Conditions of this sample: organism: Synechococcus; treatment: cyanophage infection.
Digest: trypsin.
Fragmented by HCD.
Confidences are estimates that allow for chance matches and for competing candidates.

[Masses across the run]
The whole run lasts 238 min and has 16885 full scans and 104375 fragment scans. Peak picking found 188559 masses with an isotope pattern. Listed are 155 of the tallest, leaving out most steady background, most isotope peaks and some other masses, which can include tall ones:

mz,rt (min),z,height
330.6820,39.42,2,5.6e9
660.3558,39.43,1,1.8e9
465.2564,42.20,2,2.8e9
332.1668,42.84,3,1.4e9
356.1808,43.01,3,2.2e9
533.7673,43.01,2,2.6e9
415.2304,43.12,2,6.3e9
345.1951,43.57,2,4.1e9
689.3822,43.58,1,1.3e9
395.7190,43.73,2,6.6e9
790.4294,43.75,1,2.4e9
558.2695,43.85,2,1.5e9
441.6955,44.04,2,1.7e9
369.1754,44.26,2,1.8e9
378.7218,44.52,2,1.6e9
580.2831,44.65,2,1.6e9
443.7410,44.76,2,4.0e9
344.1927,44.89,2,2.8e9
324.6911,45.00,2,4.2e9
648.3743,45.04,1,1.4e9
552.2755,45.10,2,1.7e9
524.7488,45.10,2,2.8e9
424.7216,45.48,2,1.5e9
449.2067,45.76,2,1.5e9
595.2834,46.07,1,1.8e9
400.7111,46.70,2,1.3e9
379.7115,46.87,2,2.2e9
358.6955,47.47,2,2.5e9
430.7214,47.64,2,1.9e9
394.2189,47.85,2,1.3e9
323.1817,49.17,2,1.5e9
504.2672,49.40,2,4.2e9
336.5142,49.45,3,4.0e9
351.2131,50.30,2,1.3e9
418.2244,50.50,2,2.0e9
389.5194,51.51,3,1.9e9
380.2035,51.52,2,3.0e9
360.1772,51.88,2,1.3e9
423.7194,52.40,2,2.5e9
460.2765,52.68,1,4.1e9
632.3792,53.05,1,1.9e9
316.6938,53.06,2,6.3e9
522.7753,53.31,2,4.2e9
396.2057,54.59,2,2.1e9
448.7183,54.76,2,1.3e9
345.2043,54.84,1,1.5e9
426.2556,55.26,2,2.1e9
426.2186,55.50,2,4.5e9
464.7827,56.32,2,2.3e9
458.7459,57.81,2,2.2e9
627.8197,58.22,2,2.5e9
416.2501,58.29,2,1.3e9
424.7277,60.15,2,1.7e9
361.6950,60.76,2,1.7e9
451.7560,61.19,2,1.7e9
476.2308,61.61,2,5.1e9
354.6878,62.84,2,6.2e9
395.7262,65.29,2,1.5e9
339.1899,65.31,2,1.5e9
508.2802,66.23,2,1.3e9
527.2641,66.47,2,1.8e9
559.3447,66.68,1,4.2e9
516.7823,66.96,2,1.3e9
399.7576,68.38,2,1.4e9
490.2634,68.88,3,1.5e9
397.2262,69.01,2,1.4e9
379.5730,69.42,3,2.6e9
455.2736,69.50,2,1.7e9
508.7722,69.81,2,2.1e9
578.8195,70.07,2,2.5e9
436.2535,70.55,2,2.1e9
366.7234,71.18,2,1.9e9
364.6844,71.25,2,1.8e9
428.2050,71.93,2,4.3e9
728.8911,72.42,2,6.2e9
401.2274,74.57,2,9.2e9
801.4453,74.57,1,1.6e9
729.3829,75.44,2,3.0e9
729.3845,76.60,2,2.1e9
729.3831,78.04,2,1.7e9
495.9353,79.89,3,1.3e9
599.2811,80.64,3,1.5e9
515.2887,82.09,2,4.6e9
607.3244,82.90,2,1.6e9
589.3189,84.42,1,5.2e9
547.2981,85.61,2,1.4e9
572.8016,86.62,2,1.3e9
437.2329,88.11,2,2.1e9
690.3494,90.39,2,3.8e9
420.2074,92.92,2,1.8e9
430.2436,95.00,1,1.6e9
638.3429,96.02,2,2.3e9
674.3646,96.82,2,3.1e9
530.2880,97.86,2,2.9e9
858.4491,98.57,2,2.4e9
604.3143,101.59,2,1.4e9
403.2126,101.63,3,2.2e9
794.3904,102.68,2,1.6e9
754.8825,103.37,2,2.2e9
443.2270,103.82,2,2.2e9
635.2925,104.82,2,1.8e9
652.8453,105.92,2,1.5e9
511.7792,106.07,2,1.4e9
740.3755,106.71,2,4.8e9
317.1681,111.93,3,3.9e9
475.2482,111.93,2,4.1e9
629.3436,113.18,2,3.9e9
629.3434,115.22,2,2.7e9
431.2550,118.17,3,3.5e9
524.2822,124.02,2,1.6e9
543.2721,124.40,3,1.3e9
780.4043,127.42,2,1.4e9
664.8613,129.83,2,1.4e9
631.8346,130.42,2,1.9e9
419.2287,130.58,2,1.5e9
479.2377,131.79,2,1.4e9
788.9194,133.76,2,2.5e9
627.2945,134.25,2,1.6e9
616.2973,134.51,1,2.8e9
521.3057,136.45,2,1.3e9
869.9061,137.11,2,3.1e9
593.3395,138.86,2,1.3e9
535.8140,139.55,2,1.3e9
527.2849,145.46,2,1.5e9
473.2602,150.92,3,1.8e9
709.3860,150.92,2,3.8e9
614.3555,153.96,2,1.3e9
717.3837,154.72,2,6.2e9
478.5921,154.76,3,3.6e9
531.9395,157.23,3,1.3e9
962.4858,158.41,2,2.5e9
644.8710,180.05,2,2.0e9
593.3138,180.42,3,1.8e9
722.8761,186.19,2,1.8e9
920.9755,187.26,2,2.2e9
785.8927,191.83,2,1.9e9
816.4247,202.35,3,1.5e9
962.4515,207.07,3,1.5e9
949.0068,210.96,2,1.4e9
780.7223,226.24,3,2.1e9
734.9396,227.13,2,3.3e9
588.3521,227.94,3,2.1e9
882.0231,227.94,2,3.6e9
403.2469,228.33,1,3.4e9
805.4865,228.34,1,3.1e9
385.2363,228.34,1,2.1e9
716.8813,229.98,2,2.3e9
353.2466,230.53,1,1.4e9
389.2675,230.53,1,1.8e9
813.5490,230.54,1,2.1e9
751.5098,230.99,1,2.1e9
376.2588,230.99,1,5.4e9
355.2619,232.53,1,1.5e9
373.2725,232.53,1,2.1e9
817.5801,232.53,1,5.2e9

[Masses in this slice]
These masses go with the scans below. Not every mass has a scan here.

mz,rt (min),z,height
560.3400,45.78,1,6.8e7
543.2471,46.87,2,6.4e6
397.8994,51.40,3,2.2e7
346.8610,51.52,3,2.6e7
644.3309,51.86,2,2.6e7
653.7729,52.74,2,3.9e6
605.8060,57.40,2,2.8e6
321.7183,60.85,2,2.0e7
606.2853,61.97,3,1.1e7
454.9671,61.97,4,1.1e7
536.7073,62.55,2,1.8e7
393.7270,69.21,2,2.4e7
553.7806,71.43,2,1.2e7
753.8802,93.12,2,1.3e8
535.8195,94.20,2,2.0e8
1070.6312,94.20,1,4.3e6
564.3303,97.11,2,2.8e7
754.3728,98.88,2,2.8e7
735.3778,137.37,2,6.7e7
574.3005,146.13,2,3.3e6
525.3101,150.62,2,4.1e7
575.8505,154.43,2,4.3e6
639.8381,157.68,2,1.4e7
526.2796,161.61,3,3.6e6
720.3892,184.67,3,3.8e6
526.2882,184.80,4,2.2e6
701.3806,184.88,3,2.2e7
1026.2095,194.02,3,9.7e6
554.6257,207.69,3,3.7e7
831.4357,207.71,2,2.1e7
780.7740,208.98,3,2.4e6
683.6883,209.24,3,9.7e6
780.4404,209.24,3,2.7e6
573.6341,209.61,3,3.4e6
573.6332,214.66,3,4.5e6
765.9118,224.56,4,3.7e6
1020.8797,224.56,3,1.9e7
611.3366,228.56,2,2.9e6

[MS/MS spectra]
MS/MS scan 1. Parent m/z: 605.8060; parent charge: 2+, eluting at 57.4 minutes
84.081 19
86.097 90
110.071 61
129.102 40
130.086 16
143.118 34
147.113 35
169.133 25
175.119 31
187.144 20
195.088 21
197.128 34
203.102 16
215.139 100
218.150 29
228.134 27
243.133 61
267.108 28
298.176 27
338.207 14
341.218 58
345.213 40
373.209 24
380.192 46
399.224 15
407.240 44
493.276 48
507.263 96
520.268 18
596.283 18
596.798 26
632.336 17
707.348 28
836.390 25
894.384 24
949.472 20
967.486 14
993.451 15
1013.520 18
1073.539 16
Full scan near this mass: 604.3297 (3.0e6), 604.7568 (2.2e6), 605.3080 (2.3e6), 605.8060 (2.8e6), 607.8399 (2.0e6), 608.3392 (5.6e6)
Possible identities:
#1 HGEQQGWAVAK (90%)
Assignments:
imm(K-NH3) 84.081
imm(H) 110.071
y1-H2O 129.102
y1-NH3 130.086
y1 147.113
b2 195.088
y2 218.150
prec-H2O(2+) 596.798
b8 894.384
b9 993.451
y10 1073.539

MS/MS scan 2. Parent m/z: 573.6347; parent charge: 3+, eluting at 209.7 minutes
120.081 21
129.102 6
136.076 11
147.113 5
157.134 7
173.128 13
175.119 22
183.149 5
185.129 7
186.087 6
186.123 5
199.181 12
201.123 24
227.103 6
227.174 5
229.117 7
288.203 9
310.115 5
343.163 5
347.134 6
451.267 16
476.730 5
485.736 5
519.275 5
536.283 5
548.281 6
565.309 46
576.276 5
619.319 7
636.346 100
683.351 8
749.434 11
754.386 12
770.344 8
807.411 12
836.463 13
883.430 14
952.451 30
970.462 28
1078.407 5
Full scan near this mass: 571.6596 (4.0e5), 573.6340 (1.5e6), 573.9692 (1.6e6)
Possible identities:
#1 LLDH[Carbamidomethyl]FAESIANYLR (40%)
#2 [Carbamidomethyl]-LLDHFAESIANYLR (20%)
#3 LLD[Carbamidomethyl]HFAESIANYLR (10%)
Positional isomers that this scan does not fully resolve.
Assignments, taking the likeliest candidate:
imm(F) 120.081
imm(Y) 136.076
int. IA-CO 157.134
int. SI-CO 173.128
y1 175.119
int. IA 185.129
int. AN 186.087
a2 199.181
int. SI 201.123
b2 227.174
int. LD 229.117
y2 288.203
int. DH[Carbamidomethyl] 310.115
y3 451.267
b8-H2O(2+) 476.730
b8(2+) 485.736
b4 536.283
y4-NH3 548.281
y4 565.309
y5-NH3 619.319
y5 636.346
b5 683.351
y6 749.434
b6 754.386
y7 836.463
b7 883.430
b8-H2O 952.451
b8 970.462

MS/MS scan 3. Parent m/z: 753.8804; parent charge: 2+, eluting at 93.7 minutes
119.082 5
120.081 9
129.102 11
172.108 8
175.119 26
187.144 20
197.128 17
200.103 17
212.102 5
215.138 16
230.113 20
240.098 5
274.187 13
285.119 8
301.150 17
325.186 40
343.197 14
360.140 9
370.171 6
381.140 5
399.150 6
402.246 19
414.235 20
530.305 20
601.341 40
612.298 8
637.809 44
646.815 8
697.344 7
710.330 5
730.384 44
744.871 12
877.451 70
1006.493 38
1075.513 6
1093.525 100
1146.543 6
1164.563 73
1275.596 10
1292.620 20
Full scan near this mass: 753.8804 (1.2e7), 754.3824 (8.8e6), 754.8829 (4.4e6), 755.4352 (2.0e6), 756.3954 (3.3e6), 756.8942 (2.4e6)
Possible identities:
#1 ITQASEFEAQQVR (99%)
Assignments:
imm(F) 120.081
int. QA-CO 172.108
y1 175.119
a2 187.144
b2-H2O 197.128
int. QA 200.103
int. TQ-H2O 212.102
b2 215.138
int. TQ 230.113
y2 274.187
int. TQA 301.150
b3-H2O 325.186
b3 343.197
y3 402.246
b4 414.235
y4 530.305
y5 601.341
b6-H2O 612.298
y11-H2O(2+) 637.809
y11(2+) 646.815
y12(2+) 697.344
y6 730.384
prec-H2O(2+) 744.871
y7 877.451
y8 1006.493
y9-H2O 1075.513
y9 1093.525
y10-H2O 1146.543
y10 1164.563
y11-NH3 1275.596
y11 1292.620

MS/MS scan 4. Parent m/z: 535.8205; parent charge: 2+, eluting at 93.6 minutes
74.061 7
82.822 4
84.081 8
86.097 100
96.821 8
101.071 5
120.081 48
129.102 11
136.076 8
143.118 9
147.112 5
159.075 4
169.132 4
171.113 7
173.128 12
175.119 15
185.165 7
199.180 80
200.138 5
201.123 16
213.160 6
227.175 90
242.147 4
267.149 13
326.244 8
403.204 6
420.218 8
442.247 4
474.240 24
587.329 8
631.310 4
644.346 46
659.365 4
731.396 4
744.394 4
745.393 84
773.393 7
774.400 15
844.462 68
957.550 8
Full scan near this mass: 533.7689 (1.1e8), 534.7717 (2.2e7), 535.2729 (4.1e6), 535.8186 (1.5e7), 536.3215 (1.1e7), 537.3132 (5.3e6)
Possible identities:
#1 ILVTGIANNR (99%)
Assignments:
imm(T) 74.061
imm(L/I) 86.097
int. GI-CO 143.118
int. TG 159.075
int. GI 171.113
int. VT-CO 173.128
y1 175.119
int. LV-CO 185.165
a2 199.180
int. VT 201.123
int. LV 213.160
b2 227.175
int. GIA 242.147
b3 326.244
y3 403.204
y4 474.240
y5 587.329
y6 644.346
y7 745.393
y8 844.462
y9 957.550

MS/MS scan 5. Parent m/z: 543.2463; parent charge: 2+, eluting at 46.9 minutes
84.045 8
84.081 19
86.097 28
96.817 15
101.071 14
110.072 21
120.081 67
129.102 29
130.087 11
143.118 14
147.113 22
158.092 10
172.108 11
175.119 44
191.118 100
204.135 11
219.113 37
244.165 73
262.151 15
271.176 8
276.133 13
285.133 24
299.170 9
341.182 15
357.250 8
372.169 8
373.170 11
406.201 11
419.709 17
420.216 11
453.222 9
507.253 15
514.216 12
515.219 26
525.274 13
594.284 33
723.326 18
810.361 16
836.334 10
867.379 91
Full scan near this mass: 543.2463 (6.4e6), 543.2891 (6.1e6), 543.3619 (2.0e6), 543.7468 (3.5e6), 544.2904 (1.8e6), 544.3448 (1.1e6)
Possible identities:
#1 AFGSESSTSGR (99%)
Assignments:
imm(E-H2O) 84.045
imm(F) 120.081
y1-NH3 158.092
y1 175.119
a2 191.118
b2 219.113
b3 276.133
y4 420.216
y5 507.253
y6 594.284
y7 723.326
y8 810.361
b9-H2O 836.334
y9 867.379

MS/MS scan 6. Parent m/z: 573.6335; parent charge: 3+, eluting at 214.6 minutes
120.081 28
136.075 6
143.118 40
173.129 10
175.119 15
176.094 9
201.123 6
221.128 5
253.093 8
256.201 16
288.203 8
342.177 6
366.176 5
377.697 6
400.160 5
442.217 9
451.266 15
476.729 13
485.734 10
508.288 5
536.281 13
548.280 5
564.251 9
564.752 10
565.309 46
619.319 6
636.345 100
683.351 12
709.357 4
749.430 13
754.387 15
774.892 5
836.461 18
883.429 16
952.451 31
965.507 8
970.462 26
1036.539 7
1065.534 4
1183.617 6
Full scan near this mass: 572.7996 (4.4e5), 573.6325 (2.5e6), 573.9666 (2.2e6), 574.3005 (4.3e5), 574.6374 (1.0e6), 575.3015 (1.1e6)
Possible identities:
#1 [Carbamidomethyl]-LLDHFAESIANYLR (80%)
Assignments:
imm(F) 120.081
imm(Y) 136.075
a1 143.118
int. SI-CO 173.129
y1 175.119
int. SI 201.123
int. DH 253.093
a2 256.201
y2 288.203
b5(2+) 342.177
int. LDH 366.176
b6(2+) 377.697
int. DHF 400.160
b7(2+) 442.217
y3 451.266
b8-H2O(2+) 476.729
b8(2+) 485.734
a4 508.288
b4 536.281
y4-NH3 548.280
y4 565.309
y5-NH3 619.319
y5 636.345
b5 683.351
y6 749.430
b6 754.387
y13(2+) 774.892
y7 836.461
b7 883.429
b8-H2O 952.451
y8 965.507
b8 970.462
y9 1036.539
b9-H2O 1065.534
y10 1183.617

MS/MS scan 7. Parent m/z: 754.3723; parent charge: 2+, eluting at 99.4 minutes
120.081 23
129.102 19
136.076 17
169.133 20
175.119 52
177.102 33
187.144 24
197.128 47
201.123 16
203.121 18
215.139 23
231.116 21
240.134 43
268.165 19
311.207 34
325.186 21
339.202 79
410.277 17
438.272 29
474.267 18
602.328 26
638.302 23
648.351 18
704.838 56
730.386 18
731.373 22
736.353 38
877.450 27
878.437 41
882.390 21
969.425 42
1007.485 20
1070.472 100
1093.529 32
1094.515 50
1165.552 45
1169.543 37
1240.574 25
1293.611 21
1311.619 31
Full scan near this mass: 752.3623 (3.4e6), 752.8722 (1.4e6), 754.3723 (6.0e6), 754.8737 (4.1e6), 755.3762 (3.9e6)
Possible identities:
#1 ITQASEFEAQQ[Deamidated]VR (50%)
#2 ITQASEFEAQ[Deamidated]QVR (50%)
Positional isomers that this scan does not fully resolve.
Assignments, taking the likeliest candidate:
imm(F) 120.081
y1 175.119
a2 187.144
b2-H2O 197.128
b2 215.139
b3-H2O 325.186
y5 602.328
y11-H2O(2+) 638.302
y6 731.373
y7 878.437
y8 1007.485
y9 1094.515
y10 1165.552
y11 1293.611

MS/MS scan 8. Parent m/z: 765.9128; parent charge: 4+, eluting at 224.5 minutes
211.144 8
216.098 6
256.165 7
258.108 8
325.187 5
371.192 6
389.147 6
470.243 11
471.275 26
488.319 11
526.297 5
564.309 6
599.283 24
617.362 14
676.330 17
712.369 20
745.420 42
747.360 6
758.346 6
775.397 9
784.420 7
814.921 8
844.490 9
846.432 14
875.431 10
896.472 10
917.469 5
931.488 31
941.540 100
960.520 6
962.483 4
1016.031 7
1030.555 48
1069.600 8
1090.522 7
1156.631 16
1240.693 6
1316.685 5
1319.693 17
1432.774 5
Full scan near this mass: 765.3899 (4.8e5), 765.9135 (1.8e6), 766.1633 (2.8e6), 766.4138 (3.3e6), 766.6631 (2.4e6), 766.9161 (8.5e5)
Possible identities:
#1 IAAVGKDEFVPLMQEIYSQPVQESLIR (90%)
Assignments:
int. PL 211.144
int. SQ 216.098
b3 256.165
int. QE 258.108
int. QPV 325.187
int. QEI 371.192
int. MQE 389.147
int. PLMQ 470.243
y8(2+) 471.275
y4 488.319
y9-H2O(2+) 526.297
b11(2+) 564.309
int. PLMQE 599.283
y5 617.362
int. PLMQEI 712.369
y6 745.420
b8 784.420
b15(2+) 814.921
y7 844.490
b9 931.488
y8 941.540
y17(2+) 1016.031
b10 1030.555
y9 1069.600
y10 1156.631
b12 1240.693
y11 1319.693
y12 1432.774

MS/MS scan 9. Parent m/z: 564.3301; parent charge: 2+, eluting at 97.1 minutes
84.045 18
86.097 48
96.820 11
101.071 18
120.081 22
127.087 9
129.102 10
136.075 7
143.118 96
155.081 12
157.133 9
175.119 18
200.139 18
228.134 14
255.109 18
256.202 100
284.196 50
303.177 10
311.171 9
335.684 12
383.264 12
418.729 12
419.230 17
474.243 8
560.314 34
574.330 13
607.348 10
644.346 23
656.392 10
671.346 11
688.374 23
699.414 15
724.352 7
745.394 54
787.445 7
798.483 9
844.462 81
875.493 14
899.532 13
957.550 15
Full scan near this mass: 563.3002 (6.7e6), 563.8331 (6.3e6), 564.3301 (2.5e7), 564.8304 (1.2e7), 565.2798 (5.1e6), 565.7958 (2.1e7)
Compared with scan 4, this peptide measures about 57.02 Da heavier. Recurring here: that scan's y1, y4, y6, y7, y8 and y9. Shifted by that mass: scan 4's b2 to 284.196, b3 to 383.264.
Possible identities:
#1 [Carbamidomethyl]-ILVTGIANNR (80%)
Assignments:
imm(L/I) 86.097
a1 143.118
y1 175.119
a2 256.202
b2 284.196
b3 383.264
y4 474.243
y6 644.346
y7 745.394
y8 844.462
y9 957.550

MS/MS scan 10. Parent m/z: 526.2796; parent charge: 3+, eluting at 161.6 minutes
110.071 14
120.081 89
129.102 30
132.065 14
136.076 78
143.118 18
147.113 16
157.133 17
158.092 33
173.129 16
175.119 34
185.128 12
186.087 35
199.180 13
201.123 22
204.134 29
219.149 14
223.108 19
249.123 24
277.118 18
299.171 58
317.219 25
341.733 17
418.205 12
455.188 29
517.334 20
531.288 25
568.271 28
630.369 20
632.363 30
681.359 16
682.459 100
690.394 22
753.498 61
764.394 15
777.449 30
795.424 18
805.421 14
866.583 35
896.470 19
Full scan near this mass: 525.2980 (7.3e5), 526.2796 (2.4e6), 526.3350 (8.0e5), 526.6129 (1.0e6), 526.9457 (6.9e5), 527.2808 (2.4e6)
Possible identities: no reliable match

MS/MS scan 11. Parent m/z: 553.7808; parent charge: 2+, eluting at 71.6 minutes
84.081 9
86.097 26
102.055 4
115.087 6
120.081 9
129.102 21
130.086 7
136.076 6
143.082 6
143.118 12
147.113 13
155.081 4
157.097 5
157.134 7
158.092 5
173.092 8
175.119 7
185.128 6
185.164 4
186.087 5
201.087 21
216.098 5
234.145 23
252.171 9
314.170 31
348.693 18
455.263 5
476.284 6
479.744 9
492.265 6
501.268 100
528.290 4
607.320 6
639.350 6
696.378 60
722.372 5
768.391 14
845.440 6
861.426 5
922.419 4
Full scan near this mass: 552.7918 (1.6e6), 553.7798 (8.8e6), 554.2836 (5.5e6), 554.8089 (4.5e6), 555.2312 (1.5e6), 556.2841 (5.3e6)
Possible identities:
#1 ALAAMVSDSNK (40%)
Assignments:
imm(K-NH3) 84.081
imm(L/I) 86.097
y1-H2O 129.102
y1-NH3 130.086
y1 147.113
a2 157.134
b2 185.128
y9 922.419

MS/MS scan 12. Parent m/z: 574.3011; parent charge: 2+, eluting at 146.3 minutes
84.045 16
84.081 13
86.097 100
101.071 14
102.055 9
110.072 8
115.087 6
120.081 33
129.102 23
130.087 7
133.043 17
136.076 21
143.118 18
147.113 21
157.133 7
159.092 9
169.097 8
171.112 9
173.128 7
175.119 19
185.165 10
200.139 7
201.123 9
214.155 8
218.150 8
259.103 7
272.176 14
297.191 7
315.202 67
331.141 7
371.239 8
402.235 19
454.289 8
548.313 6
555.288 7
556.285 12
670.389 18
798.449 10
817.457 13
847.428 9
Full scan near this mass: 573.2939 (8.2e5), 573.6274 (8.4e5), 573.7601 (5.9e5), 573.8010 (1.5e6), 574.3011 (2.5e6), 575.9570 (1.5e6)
Possible identities:
#1 GLC[Carbamidomethyl]FGIEPVR (99%)
Assignments:
imm(E-H2O) 84.045
imm(L/I) 86.097
imm(E) 102.055
imm(F) 120.081
imm(C(cam)) 133.043
a2 143.118
b2 171.112
y1 175.119
b3 331.141
y3 371.239
y6 670.389
y7 817.457

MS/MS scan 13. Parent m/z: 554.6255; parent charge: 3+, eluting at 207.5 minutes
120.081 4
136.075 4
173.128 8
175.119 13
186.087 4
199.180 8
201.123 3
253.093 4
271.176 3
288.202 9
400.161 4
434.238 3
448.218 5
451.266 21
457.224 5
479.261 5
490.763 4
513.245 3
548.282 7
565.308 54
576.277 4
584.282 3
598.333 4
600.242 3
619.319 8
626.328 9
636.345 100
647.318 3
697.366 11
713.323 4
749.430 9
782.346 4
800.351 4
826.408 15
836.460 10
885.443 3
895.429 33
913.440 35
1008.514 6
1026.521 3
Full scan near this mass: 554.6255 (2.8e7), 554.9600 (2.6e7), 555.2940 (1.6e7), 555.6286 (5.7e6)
Possible identities:
#1 LLDHFAESIANYLR (99%)
Assignments:
imm(F) 120.081
imm(Y) 136.075
int. SI-CO 173.128
y1 175.119
int. AN 186.087
a2 199.180
int. SI 201.123
int. DH 253.093
y2-NH3 271.176
y2 288.202
int. DHF 400.161
y3-NH3 434.238
b8-H2O(2+) 448.218
y3 451.266
b8(2+) 457.224
b4 479.261
int. LDHF 513.245
y4-NH3 548.282
y4 565.308
a5 598.333
y5-NH3 619.319
b5 626.328
y5 636.345
b6 697.366
y6 749.430
b7 826.408
y7 836.460
a8 885.443
b8-H2O 895.429
b8 913.440
b9-H2O 1008.514
b9 1026.521

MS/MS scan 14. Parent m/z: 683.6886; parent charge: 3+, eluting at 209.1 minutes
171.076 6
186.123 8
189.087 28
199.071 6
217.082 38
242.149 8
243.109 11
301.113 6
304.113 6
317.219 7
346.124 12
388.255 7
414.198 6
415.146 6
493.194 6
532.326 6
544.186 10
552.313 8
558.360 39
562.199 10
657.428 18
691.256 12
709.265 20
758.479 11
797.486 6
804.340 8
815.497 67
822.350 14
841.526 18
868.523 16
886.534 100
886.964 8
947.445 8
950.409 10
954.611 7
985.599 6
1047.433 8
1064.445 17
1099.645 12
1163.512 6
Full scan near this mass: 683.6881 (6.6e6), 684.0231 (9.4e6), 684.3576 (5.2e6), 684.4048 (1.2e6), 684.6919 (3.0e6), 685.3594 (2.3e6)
Possible identities:
#1 SESEEFIQNVAGTVGLAAVK (99%)
Assignments:
a2 189.087
b2-H2O 199.071
b2 217.082
int. IQ 242.149
int. QN 243.109
b3 304.113
y3 317.219
int. ESE 346.124
y4 388.255
b4-H2O 415.146
int. SEEF 493.194
b5-H2O 544.186
y6 558.360
b5 562.199
y7 657.428
b6-H2O 691.256
b6 709.265
y8 758.479
y9-H2O 797.486
b7-H2O 804.340
y9 815.497
b7 822.350
y10-H2O 868.523
y10 886.534
b8 950.409
y11 985.599
b9-NH3 1047.433
b9 1064.445
y12 1099.645
b10 1163.512

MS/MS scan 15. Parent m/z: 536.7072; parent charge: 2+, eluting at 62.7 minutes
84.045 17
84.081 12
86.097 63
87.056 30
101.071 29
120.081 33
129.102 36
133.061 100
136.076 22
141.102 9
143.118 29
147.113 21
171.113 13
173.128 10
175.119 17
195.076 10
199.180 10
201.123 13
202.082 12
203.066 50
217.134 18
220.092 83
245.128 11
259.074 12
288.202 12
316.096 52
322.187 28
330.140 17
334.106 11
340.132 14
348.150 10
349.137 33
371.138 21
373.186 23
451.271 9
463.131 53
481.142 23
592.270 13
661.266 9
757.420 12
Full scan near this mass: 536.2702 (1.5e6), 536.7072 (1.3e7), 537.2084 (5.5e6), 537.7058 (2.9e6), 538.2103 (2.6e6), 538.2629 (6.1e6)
Possible identities:
#1 EM[Oxidation]GM[Oxidation]PFQSN (99%)
Assignments:
imm(E-H2O) 84.045
imm(N) 87.056
imm(Q) 101.071
imm(F) 120.081
y1 133.061
y2-H2O 202.082
y2-NH3 203.066
int. PF-CO 217.134
y2 220.092
int. PF 245.128
b2-H2O 259.074
b3-H2O 316.096
y3-H2O 330.140
b3 334.106
y3 348.150
int. PFQ 373.186
b4-H2O 463.131
b4 481.142
y5 592.270
b6-CH4SO 661.266

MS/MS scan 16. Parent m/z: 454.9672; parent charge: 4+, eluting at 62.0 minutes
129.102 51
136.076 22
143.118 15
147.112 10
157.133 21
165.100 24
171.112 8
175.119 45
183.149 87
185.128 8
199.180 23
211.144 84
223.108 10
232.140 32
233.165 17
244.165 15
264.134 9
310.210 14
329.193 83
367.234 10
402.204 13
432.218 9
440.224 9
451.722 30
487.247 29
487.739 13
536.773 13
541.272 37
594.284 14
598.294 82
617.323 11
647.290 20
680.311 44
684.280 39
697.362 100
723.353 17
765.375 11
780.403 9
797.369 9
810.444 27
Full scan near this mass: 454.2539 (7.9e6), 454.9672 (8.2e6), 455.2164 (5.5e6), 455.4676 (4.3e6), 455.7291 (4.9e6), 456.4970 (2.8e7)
Possible identities:
#1 KGVSYTEHAVDGDEPGR (99%)
Assignments:
imm(Y) 136.076
y3(2+) 165.100
y1 175.119
y2 232.140
y3 329.193
y4-H2O 440.224
b8(2+) 451.722
b10(2+) 536.773
b11(2+) 594.284
b13(2+) 680.311
b7 765.375

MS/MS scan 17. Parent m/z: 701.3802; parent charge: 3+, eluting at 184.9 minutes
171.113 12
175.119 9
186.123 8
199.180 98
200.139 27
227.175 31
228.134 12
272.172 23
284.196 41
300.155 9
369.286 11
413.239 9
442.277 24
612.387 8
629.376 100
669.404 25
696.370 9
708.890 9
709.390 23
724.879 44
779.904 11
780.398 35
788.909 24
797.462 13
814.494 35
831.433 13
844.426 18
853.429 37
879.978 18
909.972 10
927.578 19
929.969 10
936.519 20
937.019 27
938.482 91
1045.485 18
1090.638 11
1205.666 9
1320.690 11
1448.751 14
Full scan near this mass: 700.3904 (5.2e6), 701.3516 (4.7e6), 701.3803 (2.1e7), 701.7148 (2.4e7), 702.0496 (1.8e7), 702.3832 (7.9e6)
Possible identities:
#1 IIGLEQGADDYLGKPFLPR (99%)
Assignments:
int. IG 171.113
y1 175.119
int. GK 186.123
a2 199.180
b2 227.175
y2 272.172
b3 284.196
int. GLE 300.155
int. IGLE 413.239
y5 629.376
y12(2+) 696.370
y13(2+) 724.879
y14-H2O(2+) 779.904
y14-NH3(2+) 780.398
y14(2+) 788.909
y7-NH3 797.462
y7 814.494
y15-H2O(2+) 844.426
y15(2+) 853.429
y16(2+) 909.972
y8 927.578
y17-NH3(2+) 929.969
y17(2+) 938.482
y9 1090.638
y10 1205.666
y11 1320.690
y13 1448.751

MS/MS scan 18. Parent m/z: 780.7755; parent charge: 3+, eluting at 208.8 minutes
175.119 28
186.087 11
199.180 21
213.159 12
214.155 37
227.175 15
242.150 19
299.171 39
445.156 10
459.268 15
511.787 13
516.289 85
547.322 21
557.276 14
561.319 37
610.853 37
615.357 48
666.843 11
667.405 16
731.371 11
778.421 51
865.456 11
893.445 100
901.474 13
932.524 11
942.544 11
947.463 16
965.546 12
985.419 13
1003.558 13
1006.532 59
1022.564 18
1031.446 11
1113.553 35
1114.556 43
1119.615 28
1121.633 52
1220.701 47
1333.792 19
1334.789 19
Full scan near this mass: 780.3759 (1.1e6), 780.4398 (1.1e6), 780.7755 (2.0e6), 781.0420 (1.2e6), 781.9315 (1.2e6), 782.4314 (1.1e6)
Possible identities:
#1 LLEQRPLDGVVLIDYVGANVR isolated at M+1 (99%)
Assignments:
y1 175.119
int. AN 186.087
a2 199.180
int. VL 213.159
b2 227.175
y4 459.268
b9(2+) 511.787
y5 516.289
b10(2+) 561.319
b11(2+) 610.853
y6 615.357
y7 778.421
y8 893.445
b8 965.546
y9 1006.532
b9 1022.564
y10 1119.615
b10 1121.633
b11 1220.701
b12 1333.792
b12 M+1 1334.789

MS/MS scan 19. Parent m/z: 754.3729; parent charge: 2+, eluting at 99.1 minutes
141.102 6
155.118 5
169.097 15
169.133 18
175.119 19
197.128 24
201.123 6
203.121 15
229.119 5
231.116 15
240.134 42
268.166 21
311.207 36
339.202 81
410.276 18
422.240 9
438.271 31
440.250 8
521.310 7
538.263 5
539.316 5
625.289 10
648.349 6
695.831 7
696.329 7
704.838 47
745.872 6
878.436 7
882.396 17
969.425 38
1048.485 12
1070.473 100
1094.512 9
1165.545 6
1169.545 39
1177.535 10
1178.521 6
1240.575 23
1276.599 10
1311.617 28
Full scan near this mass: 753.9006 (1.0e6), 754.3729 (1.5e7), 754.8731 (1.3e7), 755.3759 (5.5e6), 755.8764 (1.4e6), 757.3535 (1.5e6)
Possible identities:
#1 ITQASEFEAQ[Deamidated]QVR (35%)
#2 ITQASEFEAQQ[Deamidated]VR (35%)
Positional isomers that this scan does not fully resolve.
Assignments, taking the likeliest candidate:
y1 175.119
b2-H2O 197.128
prec-NH3(2+) 745.872
y7 878.436
y9 1094.512
y10 1165.545
y11-NH3 1276.599

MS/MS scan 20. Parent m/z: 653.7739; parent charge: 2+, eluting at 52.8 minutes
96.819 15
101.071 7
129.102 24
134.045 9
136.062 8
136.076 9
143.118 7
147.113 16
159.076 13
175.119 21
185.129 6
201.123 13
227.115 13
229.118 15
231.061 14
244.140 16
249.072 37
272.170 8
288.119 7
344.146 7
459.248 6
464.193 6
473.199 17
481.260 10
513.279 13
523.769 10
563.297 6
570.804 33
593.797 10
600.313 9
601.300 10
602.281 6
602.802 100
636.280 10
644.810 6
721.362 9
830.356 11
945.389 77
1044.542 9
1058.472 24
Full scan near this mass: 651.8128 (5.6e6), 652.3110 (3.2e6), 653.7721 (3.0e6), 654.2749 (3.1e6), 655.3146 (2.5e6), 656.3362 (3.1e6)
Possible identities:
#1 SRPTASDDDLDD (99%)
Assignments:
y1 134.045
b2-NH3 227.115
y2-H2O 231.061
b2 244.140
y2 249.072
y3-H2O 344.146
b9-H2O(2+) 464.193
b9(2+) 473.199
b5 513.279
b6 600.313
b8 830.356
b9 945.389
b10 1058.472

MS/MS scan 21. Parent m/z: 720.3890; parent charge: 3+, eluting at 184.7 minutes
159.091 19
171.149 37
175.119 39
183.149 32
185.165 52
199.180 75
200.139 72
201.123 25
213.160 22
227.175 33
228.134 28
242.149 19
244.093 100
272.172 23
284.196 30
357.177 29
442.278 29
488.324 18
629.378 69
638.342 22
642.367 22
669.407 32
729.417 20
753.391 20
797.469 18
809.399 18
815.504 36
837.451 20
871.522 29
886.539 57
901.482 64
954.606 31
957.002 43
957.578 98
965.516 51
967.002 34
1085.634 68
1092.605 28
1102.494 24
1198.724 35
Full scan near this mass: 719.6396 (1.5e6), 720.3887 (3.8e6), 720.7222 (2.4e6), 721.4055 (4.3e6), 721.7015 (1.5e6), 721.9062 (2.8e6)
Possible identities:
#1 IIGLEQGADDYLGK[Carbamidomethyl]PFLPR (35%)
Assignments:
y1 175.119
a2 199.180
b2 227.175
int. GAD 244.093
y2 272.172
b3 284.196
y5 629.378
y13(2+) 753.391
y6-NH3 797.469
y7 871.522
y17(2+) 967.002

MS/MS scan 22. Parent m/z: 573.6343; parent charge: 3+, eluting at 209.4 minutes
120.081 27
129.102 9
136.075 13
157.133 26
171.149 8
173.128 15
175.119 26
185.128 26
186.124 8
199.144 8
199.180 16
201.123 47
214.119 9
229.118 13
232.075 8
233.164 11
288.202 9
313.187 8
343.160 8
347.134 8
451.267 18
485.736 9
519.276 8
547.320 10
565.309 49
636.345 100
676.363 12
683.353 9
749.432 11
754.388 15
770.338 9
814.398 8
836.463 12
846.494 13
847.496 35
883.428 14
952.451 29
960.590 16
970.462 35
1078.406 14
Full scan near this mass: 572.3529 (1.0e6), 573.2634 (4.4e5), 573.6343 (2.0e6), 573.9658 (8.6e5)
Possible identities:
#1 [Carbamidomethyl]-LLDHFAESIANYLR (35%)
#2 LLDH[Carbamidomethyl]FAESIANYLR (30%)
#3 LLD[Carbamidomethyl]HFAESIANYLR (10%)
Positional isomers that this scan does not fully resolve.
Assignments, taking the likeliest candidate:
imm(F) 120.081
imm(Y) 136.075
int. IA-CO 157.133
int. SI-CO 173.128
y1 175.119
int. IA 185.128
int. SI 201.123
int. LD 229.118
y2 288.202
y3 451.267
b8(2+) 485.736
y4 565.309
y5 636.345
b5 683.353
y6 749.432
b6 754.388
y7 836.463
b7 883.428
b8-H2O 952.451
b8 970.462

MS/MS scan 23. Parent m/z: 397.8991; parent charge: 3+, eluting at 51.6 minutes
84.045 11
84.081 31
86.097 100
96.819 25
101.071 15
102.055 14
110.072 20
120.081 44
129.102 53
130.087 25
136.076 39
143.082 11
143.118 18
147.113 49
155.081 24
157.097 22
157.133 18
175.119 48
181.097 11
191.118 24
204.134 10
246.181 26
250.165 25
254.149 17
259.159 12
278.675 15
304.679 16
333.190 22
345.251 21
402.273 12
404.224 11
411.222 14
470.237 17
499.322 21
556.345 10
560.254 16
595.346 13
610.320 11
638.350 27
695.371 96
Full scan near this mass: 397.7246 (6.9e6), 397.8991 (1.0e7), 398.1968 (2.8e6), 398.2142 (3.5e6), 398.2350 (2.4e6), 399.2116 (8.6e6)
Possible identities:
#1 [Carbamidomethyl]-AHKGELPGVVK (40%)
#2 AH[Carbamidomethyl]KGELPGVVK (15%)
#3 AHK[Carbamidomethyl]GELPGVVK (10%)
Positional isomers that this scan does not fully resolve.
Assignments, taking the likeliest candidate:
imm(E-H2O) 84.045
imm(K-NH3) 84.081
imm(L/I) 86.097
a1 101.071
imm(E) 102.055
imm(H) 110.072
y1-H2O 129.102
y1-NH3 130.087
y1 147.113
y2 246.181
y5(2+) 250.165
int. PGV 254.149
y3 345.251
y4 402.273
y5 499.322

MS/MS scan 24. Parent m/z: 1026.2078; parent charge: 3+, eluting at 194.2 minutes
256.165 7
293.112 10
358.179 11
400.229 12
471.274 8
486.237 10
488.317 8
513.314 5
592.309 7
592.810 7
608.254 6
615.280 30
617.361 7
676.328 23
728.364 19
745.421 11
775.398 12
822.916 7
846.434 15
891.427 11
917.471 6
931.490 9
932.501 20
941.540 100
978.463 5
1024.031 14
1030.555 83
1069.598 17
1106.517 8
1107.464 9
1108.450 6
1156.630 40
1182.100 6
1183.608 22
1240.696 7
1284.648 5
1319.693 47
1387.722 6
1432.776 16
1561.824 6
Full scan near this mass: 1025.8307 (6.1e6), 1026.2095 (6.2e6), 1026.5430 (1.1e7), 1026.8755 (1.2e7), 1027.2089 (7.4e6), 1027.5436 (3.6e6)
Against scan 8, the neutral mass is about 15.98 Da heavier. Shared peaks include that scan's y5, y6, y8, y8(2+), y9, y10, y11 and y12. Moved by the same mass, divided by the ion's charge: scan 8's b15(2+) to 822.916, y17(2+) to 1024.031.
Possible identities:
#1 IAAVGKDEFVPLM[Oxidation]QEIYSQPVQESLIR (99%)
Assignments:
b3 256.165
int. PLM[Oxidation] 358.179
y8(2+) 471.274
int. PLM[Oxidation]Q 486.237
y4 488.317
int. PLM[Oxidation]QE 615.280
y5 617.361
int. PLM[Oxidation]QEI 728.364
y6 745.421
b15(2+) 822.916
b9 931.490
y8 941.540
y17(2+) 1024.031
b10 1030.555
y9 1069.598
y10 1156.630
b12 1240.696
y11 1319.693
b13 1387.722
y12 1432.776
y13 1561.824

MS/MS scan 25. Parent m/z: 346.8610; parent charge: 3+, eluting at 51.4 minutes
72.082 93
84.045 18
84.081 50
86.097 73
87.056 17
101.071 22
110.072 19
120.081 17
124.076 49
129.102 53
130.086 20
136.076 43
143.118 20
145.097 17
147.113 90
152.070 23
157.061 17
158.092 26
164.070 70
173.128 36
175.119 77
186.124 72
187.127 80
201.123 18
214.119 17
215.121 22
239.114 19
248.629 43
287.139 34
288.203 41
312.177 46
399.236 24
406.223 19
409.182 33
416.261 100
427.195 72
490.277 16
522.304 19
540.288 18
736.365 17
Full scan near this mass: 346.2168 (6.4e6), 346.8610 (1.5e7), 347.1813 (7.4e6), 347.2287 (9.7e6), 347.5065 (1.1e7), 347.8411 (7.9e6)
Possible identities:
#1 THTSPVQIR (99%)
Assignments:
imm(V) 72.082
imm(Q-NH3) 84.045
imm(L/I) 86.097
imm(Q) 101.071
imm(H) 110.072
y1-NH3 158.092
y1 175.119
b2 239.114
y2 288.203
y3-NH3 399.236
b4-H2O 409.182
y3 416.261
b4 427.195

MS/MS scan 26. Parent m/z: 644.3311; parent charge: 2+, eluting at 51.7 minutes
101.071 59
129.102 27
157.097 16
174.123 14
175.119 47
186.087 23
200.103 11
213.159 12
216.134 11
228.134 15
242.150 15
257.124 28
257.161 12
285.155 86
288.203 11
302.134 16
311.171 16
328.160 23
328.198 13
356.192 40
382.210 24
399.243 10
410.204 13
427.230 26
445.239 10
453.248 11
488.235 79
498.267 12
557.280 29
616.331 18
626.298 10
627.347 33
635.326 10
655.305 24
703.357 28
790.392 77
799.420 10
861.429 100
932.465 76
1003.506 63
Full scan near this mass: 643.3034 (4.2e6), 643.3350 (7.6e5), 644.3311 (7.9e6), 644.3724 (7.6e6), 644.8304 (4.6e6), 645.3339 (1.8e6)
Possible identities:
#1 VGQAAASSKPGSID (99%)
Assignments:
imm(Q) 101.071
a2 129.102
b2 157.097
int. GQ 186.087
int. QA 200.103
int. SK 216.134
int. GQA 257.124
a3 257.161
b3 285.155
int. GQAA 328.160
a4 328.198
b4 356.192
b5-NH3 410.204
b5 427.230
y5 488.235
b6 498.267
y12-H2O(2+) 557.280
y6 616.331
prec-H2O(2+) 635.326
b8-NH3 655.305
y7 703.357
y8 790.392
y9 861.429
y10 932.465
y11 1003.506

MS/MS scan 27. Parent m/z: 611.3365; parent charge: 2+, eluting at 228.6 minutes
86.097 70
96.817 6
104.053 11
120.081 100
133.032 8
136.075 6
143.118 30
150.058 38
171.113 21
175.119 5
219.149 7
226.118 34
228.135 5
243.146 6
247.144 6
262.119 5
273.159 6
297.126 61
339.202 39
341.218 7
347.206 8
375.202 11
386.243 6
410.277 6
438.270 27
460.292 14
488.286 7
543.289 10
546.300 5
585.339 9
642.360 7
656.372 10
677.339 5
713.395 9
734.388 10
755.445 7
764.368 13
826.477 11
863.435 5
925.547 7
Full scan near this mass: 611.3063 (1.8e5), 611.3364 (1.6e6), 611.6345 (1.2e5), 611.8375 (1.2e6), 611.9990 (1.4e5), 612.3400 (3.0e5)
Possible identities:
#1 GILGFPQIVFM (99%)
Assignments:
imm(L/I) 86.097
imm(M) 104.053
imm(F) 120.081
a2 143.118
y1 150.058
b2 171.113
int. VF-CO 219.149
int. PQ 226.118
int. VF 247.144
y2 297.126
int. PQI 339.202
b4 341.218
int. PQIV 438.270
a5 460.292
b5 488.286
b6 585.339
b7 713.395
y6 734.388
b8 826.477
b9 925.547

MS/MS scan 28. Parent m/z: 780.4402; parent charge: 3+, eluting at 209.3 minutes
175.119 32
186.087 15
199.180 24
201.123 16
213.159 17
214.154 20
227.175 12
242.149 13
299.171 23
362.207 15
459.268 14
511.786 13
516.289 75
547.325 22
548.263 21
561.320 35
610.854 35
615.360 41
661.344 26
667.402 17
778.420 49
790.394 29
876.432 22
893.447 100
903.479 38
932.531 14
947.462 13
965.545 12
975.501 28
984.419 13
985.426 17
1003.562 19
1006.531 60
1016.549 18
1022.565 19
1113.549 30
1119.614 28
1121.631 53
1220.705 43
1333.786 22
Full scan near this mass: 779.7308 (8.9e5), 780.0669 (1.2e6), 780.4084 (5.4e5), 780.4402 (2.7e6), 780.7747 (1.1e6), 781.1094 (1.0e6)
Possible identities:
#1 LLEQRPLDGVVLIDYVGANVR (99%)
Assignments:
y1 175.119
int. AN 186.087
a2 199.180
int. VL 213.159
b2 227.175
y4 459.268
b9(2+) 511.786
y5 516.289
b10(2+) 561.320
b11(2+) 610.854
y6 615.360
b12(2+) 667.402
y7 778.420
y8-NH3 876.432
y8 893.447
b8 965.545
y9 1006.531
b9 1022.565
y10 1119.614
b10 1121.631
b11 1220.705
b12 1333.786

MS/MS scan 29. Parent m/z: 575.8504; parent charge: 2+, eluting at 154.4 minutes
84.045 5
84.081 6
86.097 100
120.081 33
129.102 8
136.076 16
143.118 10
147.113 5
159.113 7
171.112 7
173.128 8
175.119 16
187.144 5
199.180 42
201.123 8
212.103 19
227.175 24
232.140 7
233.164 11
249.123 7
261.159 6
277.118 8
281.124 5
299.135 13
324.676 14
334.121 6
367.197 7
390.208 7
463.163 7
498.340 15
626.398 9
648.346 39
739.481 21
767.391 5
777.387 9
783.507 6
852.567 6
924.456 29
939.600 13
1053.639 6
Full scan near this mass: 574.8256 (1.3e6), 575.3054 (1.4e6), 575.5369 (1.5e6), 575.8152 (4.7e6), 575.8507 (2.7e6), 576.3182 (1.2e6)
Possible identities:
#1 PNSILQPLLR (99%)
Assignments:
imm(Q-NH3) 84.045
imm(L/I) 86.097
y1 175.119
b2 212.103
b3-H2O 281.124
b3 299.135
y4 498.340
y5 626.398
y6 739.481
y7 852.567
y8 939.600
y9 1053.639

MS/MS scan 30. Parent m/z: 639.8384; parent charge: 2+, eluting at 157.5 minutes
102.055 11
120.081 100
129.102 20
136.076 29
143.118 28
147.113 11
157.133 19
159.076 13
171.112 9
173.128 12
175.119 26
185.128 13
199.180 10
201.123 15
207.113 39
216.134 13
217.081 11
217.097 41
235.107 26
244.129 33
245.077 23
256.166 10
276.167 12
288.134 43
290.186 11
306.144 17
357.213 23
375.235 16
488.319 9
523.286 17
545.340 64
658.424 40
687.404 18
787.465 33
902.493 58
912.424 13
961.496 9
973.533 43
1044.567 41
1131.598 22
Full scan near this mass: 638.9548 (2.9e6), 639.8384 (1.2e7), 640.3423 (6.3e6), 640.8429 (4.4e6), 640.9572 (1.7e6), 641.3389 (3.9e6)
Possible identities:
#1 FSAADELGLVTR (99%)
Assignments:
imm(E) 102.055
imm(F) 120.081
int. LG-CO 143.118
int. SA 159.076
int. LG 171.112
int. VT-CO 173.128
y1 175.119
int. VT 201.123
a2 207.113
int. DE-CO 217.081
b2-H2O 217.097
b2 235.107
int. DE 245.077
y2 276.167
b3-H2O 288.134
b3 306.144
y3 375.235
y4 488.319
y5 545.340
y6 658.424
y7 787.465
y8 902.493
y9 973.533
y10 1044.567
y11 1131.598

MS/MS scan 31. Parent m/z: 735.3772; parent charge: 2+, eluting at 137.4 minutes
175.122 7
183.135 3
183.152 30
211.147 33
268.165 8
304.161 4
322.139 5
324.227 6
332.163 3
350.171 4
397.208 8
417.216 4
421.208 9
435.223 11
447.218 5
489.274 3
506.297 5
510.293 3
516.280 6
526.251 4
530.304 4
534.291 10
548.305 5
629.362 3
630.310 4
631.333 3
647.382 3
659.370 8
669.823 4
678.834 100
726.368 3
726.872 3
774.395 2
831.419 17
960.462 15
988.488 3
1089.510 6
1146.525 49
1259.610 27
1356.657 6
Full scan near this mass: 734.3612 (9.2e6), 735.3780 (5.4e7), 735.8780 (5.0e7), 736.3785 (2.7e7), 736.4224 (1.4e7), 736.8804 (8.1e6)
Possible identities:
#1 IPLGEEGDELIER (99%)
Assignments:
int. PLG 268.165
y2 304.161
b3 324.227
int. PLGE 397.208
b5 510.293
int. PLGEE 526.251
y11(2+) 630.310
y5 659.370
y12-H2O(2+) 669.823
y12(2+) 678.834
prec-H2O(2+) 726.368
prec-H2O(2+) M+1 726.872
y6 774.395
y7 831.419
y8 960.462
y9 1089.510
y10 1146.525
y11 1259.610
y12 1356.657

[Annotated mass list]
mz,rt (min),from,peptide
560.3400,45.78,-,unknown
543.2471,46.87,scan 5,AFGSESSTSGR
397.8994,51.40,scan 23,[Carbamidomethyl]-AHKGELPGVVK (only a guess)
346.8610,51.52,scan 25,THTSPVQIR
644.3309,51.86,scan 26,VGQAAASSKPGSID
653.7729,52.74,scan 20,SRPTASDDDLDD
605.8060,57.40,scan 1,HGEQQGWAVAK
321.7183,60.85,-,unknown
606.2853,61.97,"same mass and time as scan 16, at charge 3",KGVSYTEHAVDGDEPGR
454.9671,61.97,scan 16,KGVSYTEHAVDGDEPGR
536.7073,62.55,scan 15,EM[Oxidation]GM[Oxidation]PFQSN
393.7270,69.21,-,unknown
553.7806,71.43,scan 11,ALAAMVSDSNK (only a guess)
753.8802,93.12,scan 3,ITQASEFEAQQVR
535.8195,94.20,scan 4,ILVTGIANNR
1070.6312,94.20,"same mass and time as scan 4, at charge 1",ILVTGIANNR
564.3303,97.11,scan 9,[Carbamidomethyl]-ILVTGIANNR (uncertain)
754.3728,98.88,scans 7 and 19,ITQASEFEAQQ[Deamidated]VR (site uncertain)
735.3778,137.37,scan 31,IPLGEEGDELIER
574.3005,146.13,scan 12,GLC[Carbamidomethyl]FGIEPVR
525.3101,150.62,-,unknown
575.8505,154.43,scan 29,PNSILQPLLR
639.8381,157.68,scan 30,FSAADELGLVTR
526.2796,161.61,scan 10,unknown
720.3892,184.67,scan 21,IIGLEQGADDYLGK[Carbamidomethyl]PFLPR (only a guess)
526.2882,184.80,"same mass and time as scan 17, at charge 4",IIGLEQGADDYLGKPFLPR
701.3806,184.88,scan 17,IIGLEQGADDYLGKPFLPR
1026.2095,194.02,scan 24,IAAVGKDEFVPLM[Oxidation]QEIYSQPVQESLIR
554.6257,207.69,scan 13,LLDHFAESIANYLR
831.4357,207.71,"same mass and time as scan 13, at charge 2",LLDHFAESIANYLR
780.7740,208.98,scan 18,LLEQRPLDGVVLIDYVGANVR isolated at M+1
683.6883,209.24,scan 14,SESEEFIQNVAGTVGLAAVK
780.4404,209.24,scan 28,LLEQRPLDGVVLIDYVGANVR
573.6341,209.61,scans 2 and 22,LLDH[Carbamidomethyl]FAESIANYLR (only a guess)
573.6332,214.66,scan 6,[Carbamidomethyl]-LLDHFAESIANYLR (uncertain)
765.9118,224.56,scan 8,IAAVGKDEFVPLMQEIYSQPVQESLIR
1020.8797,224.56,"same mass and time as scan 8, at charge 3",IAAVGKDEFVPLMQEIYSQPVQESLIR
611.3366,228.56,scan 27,GILGFPQIVFM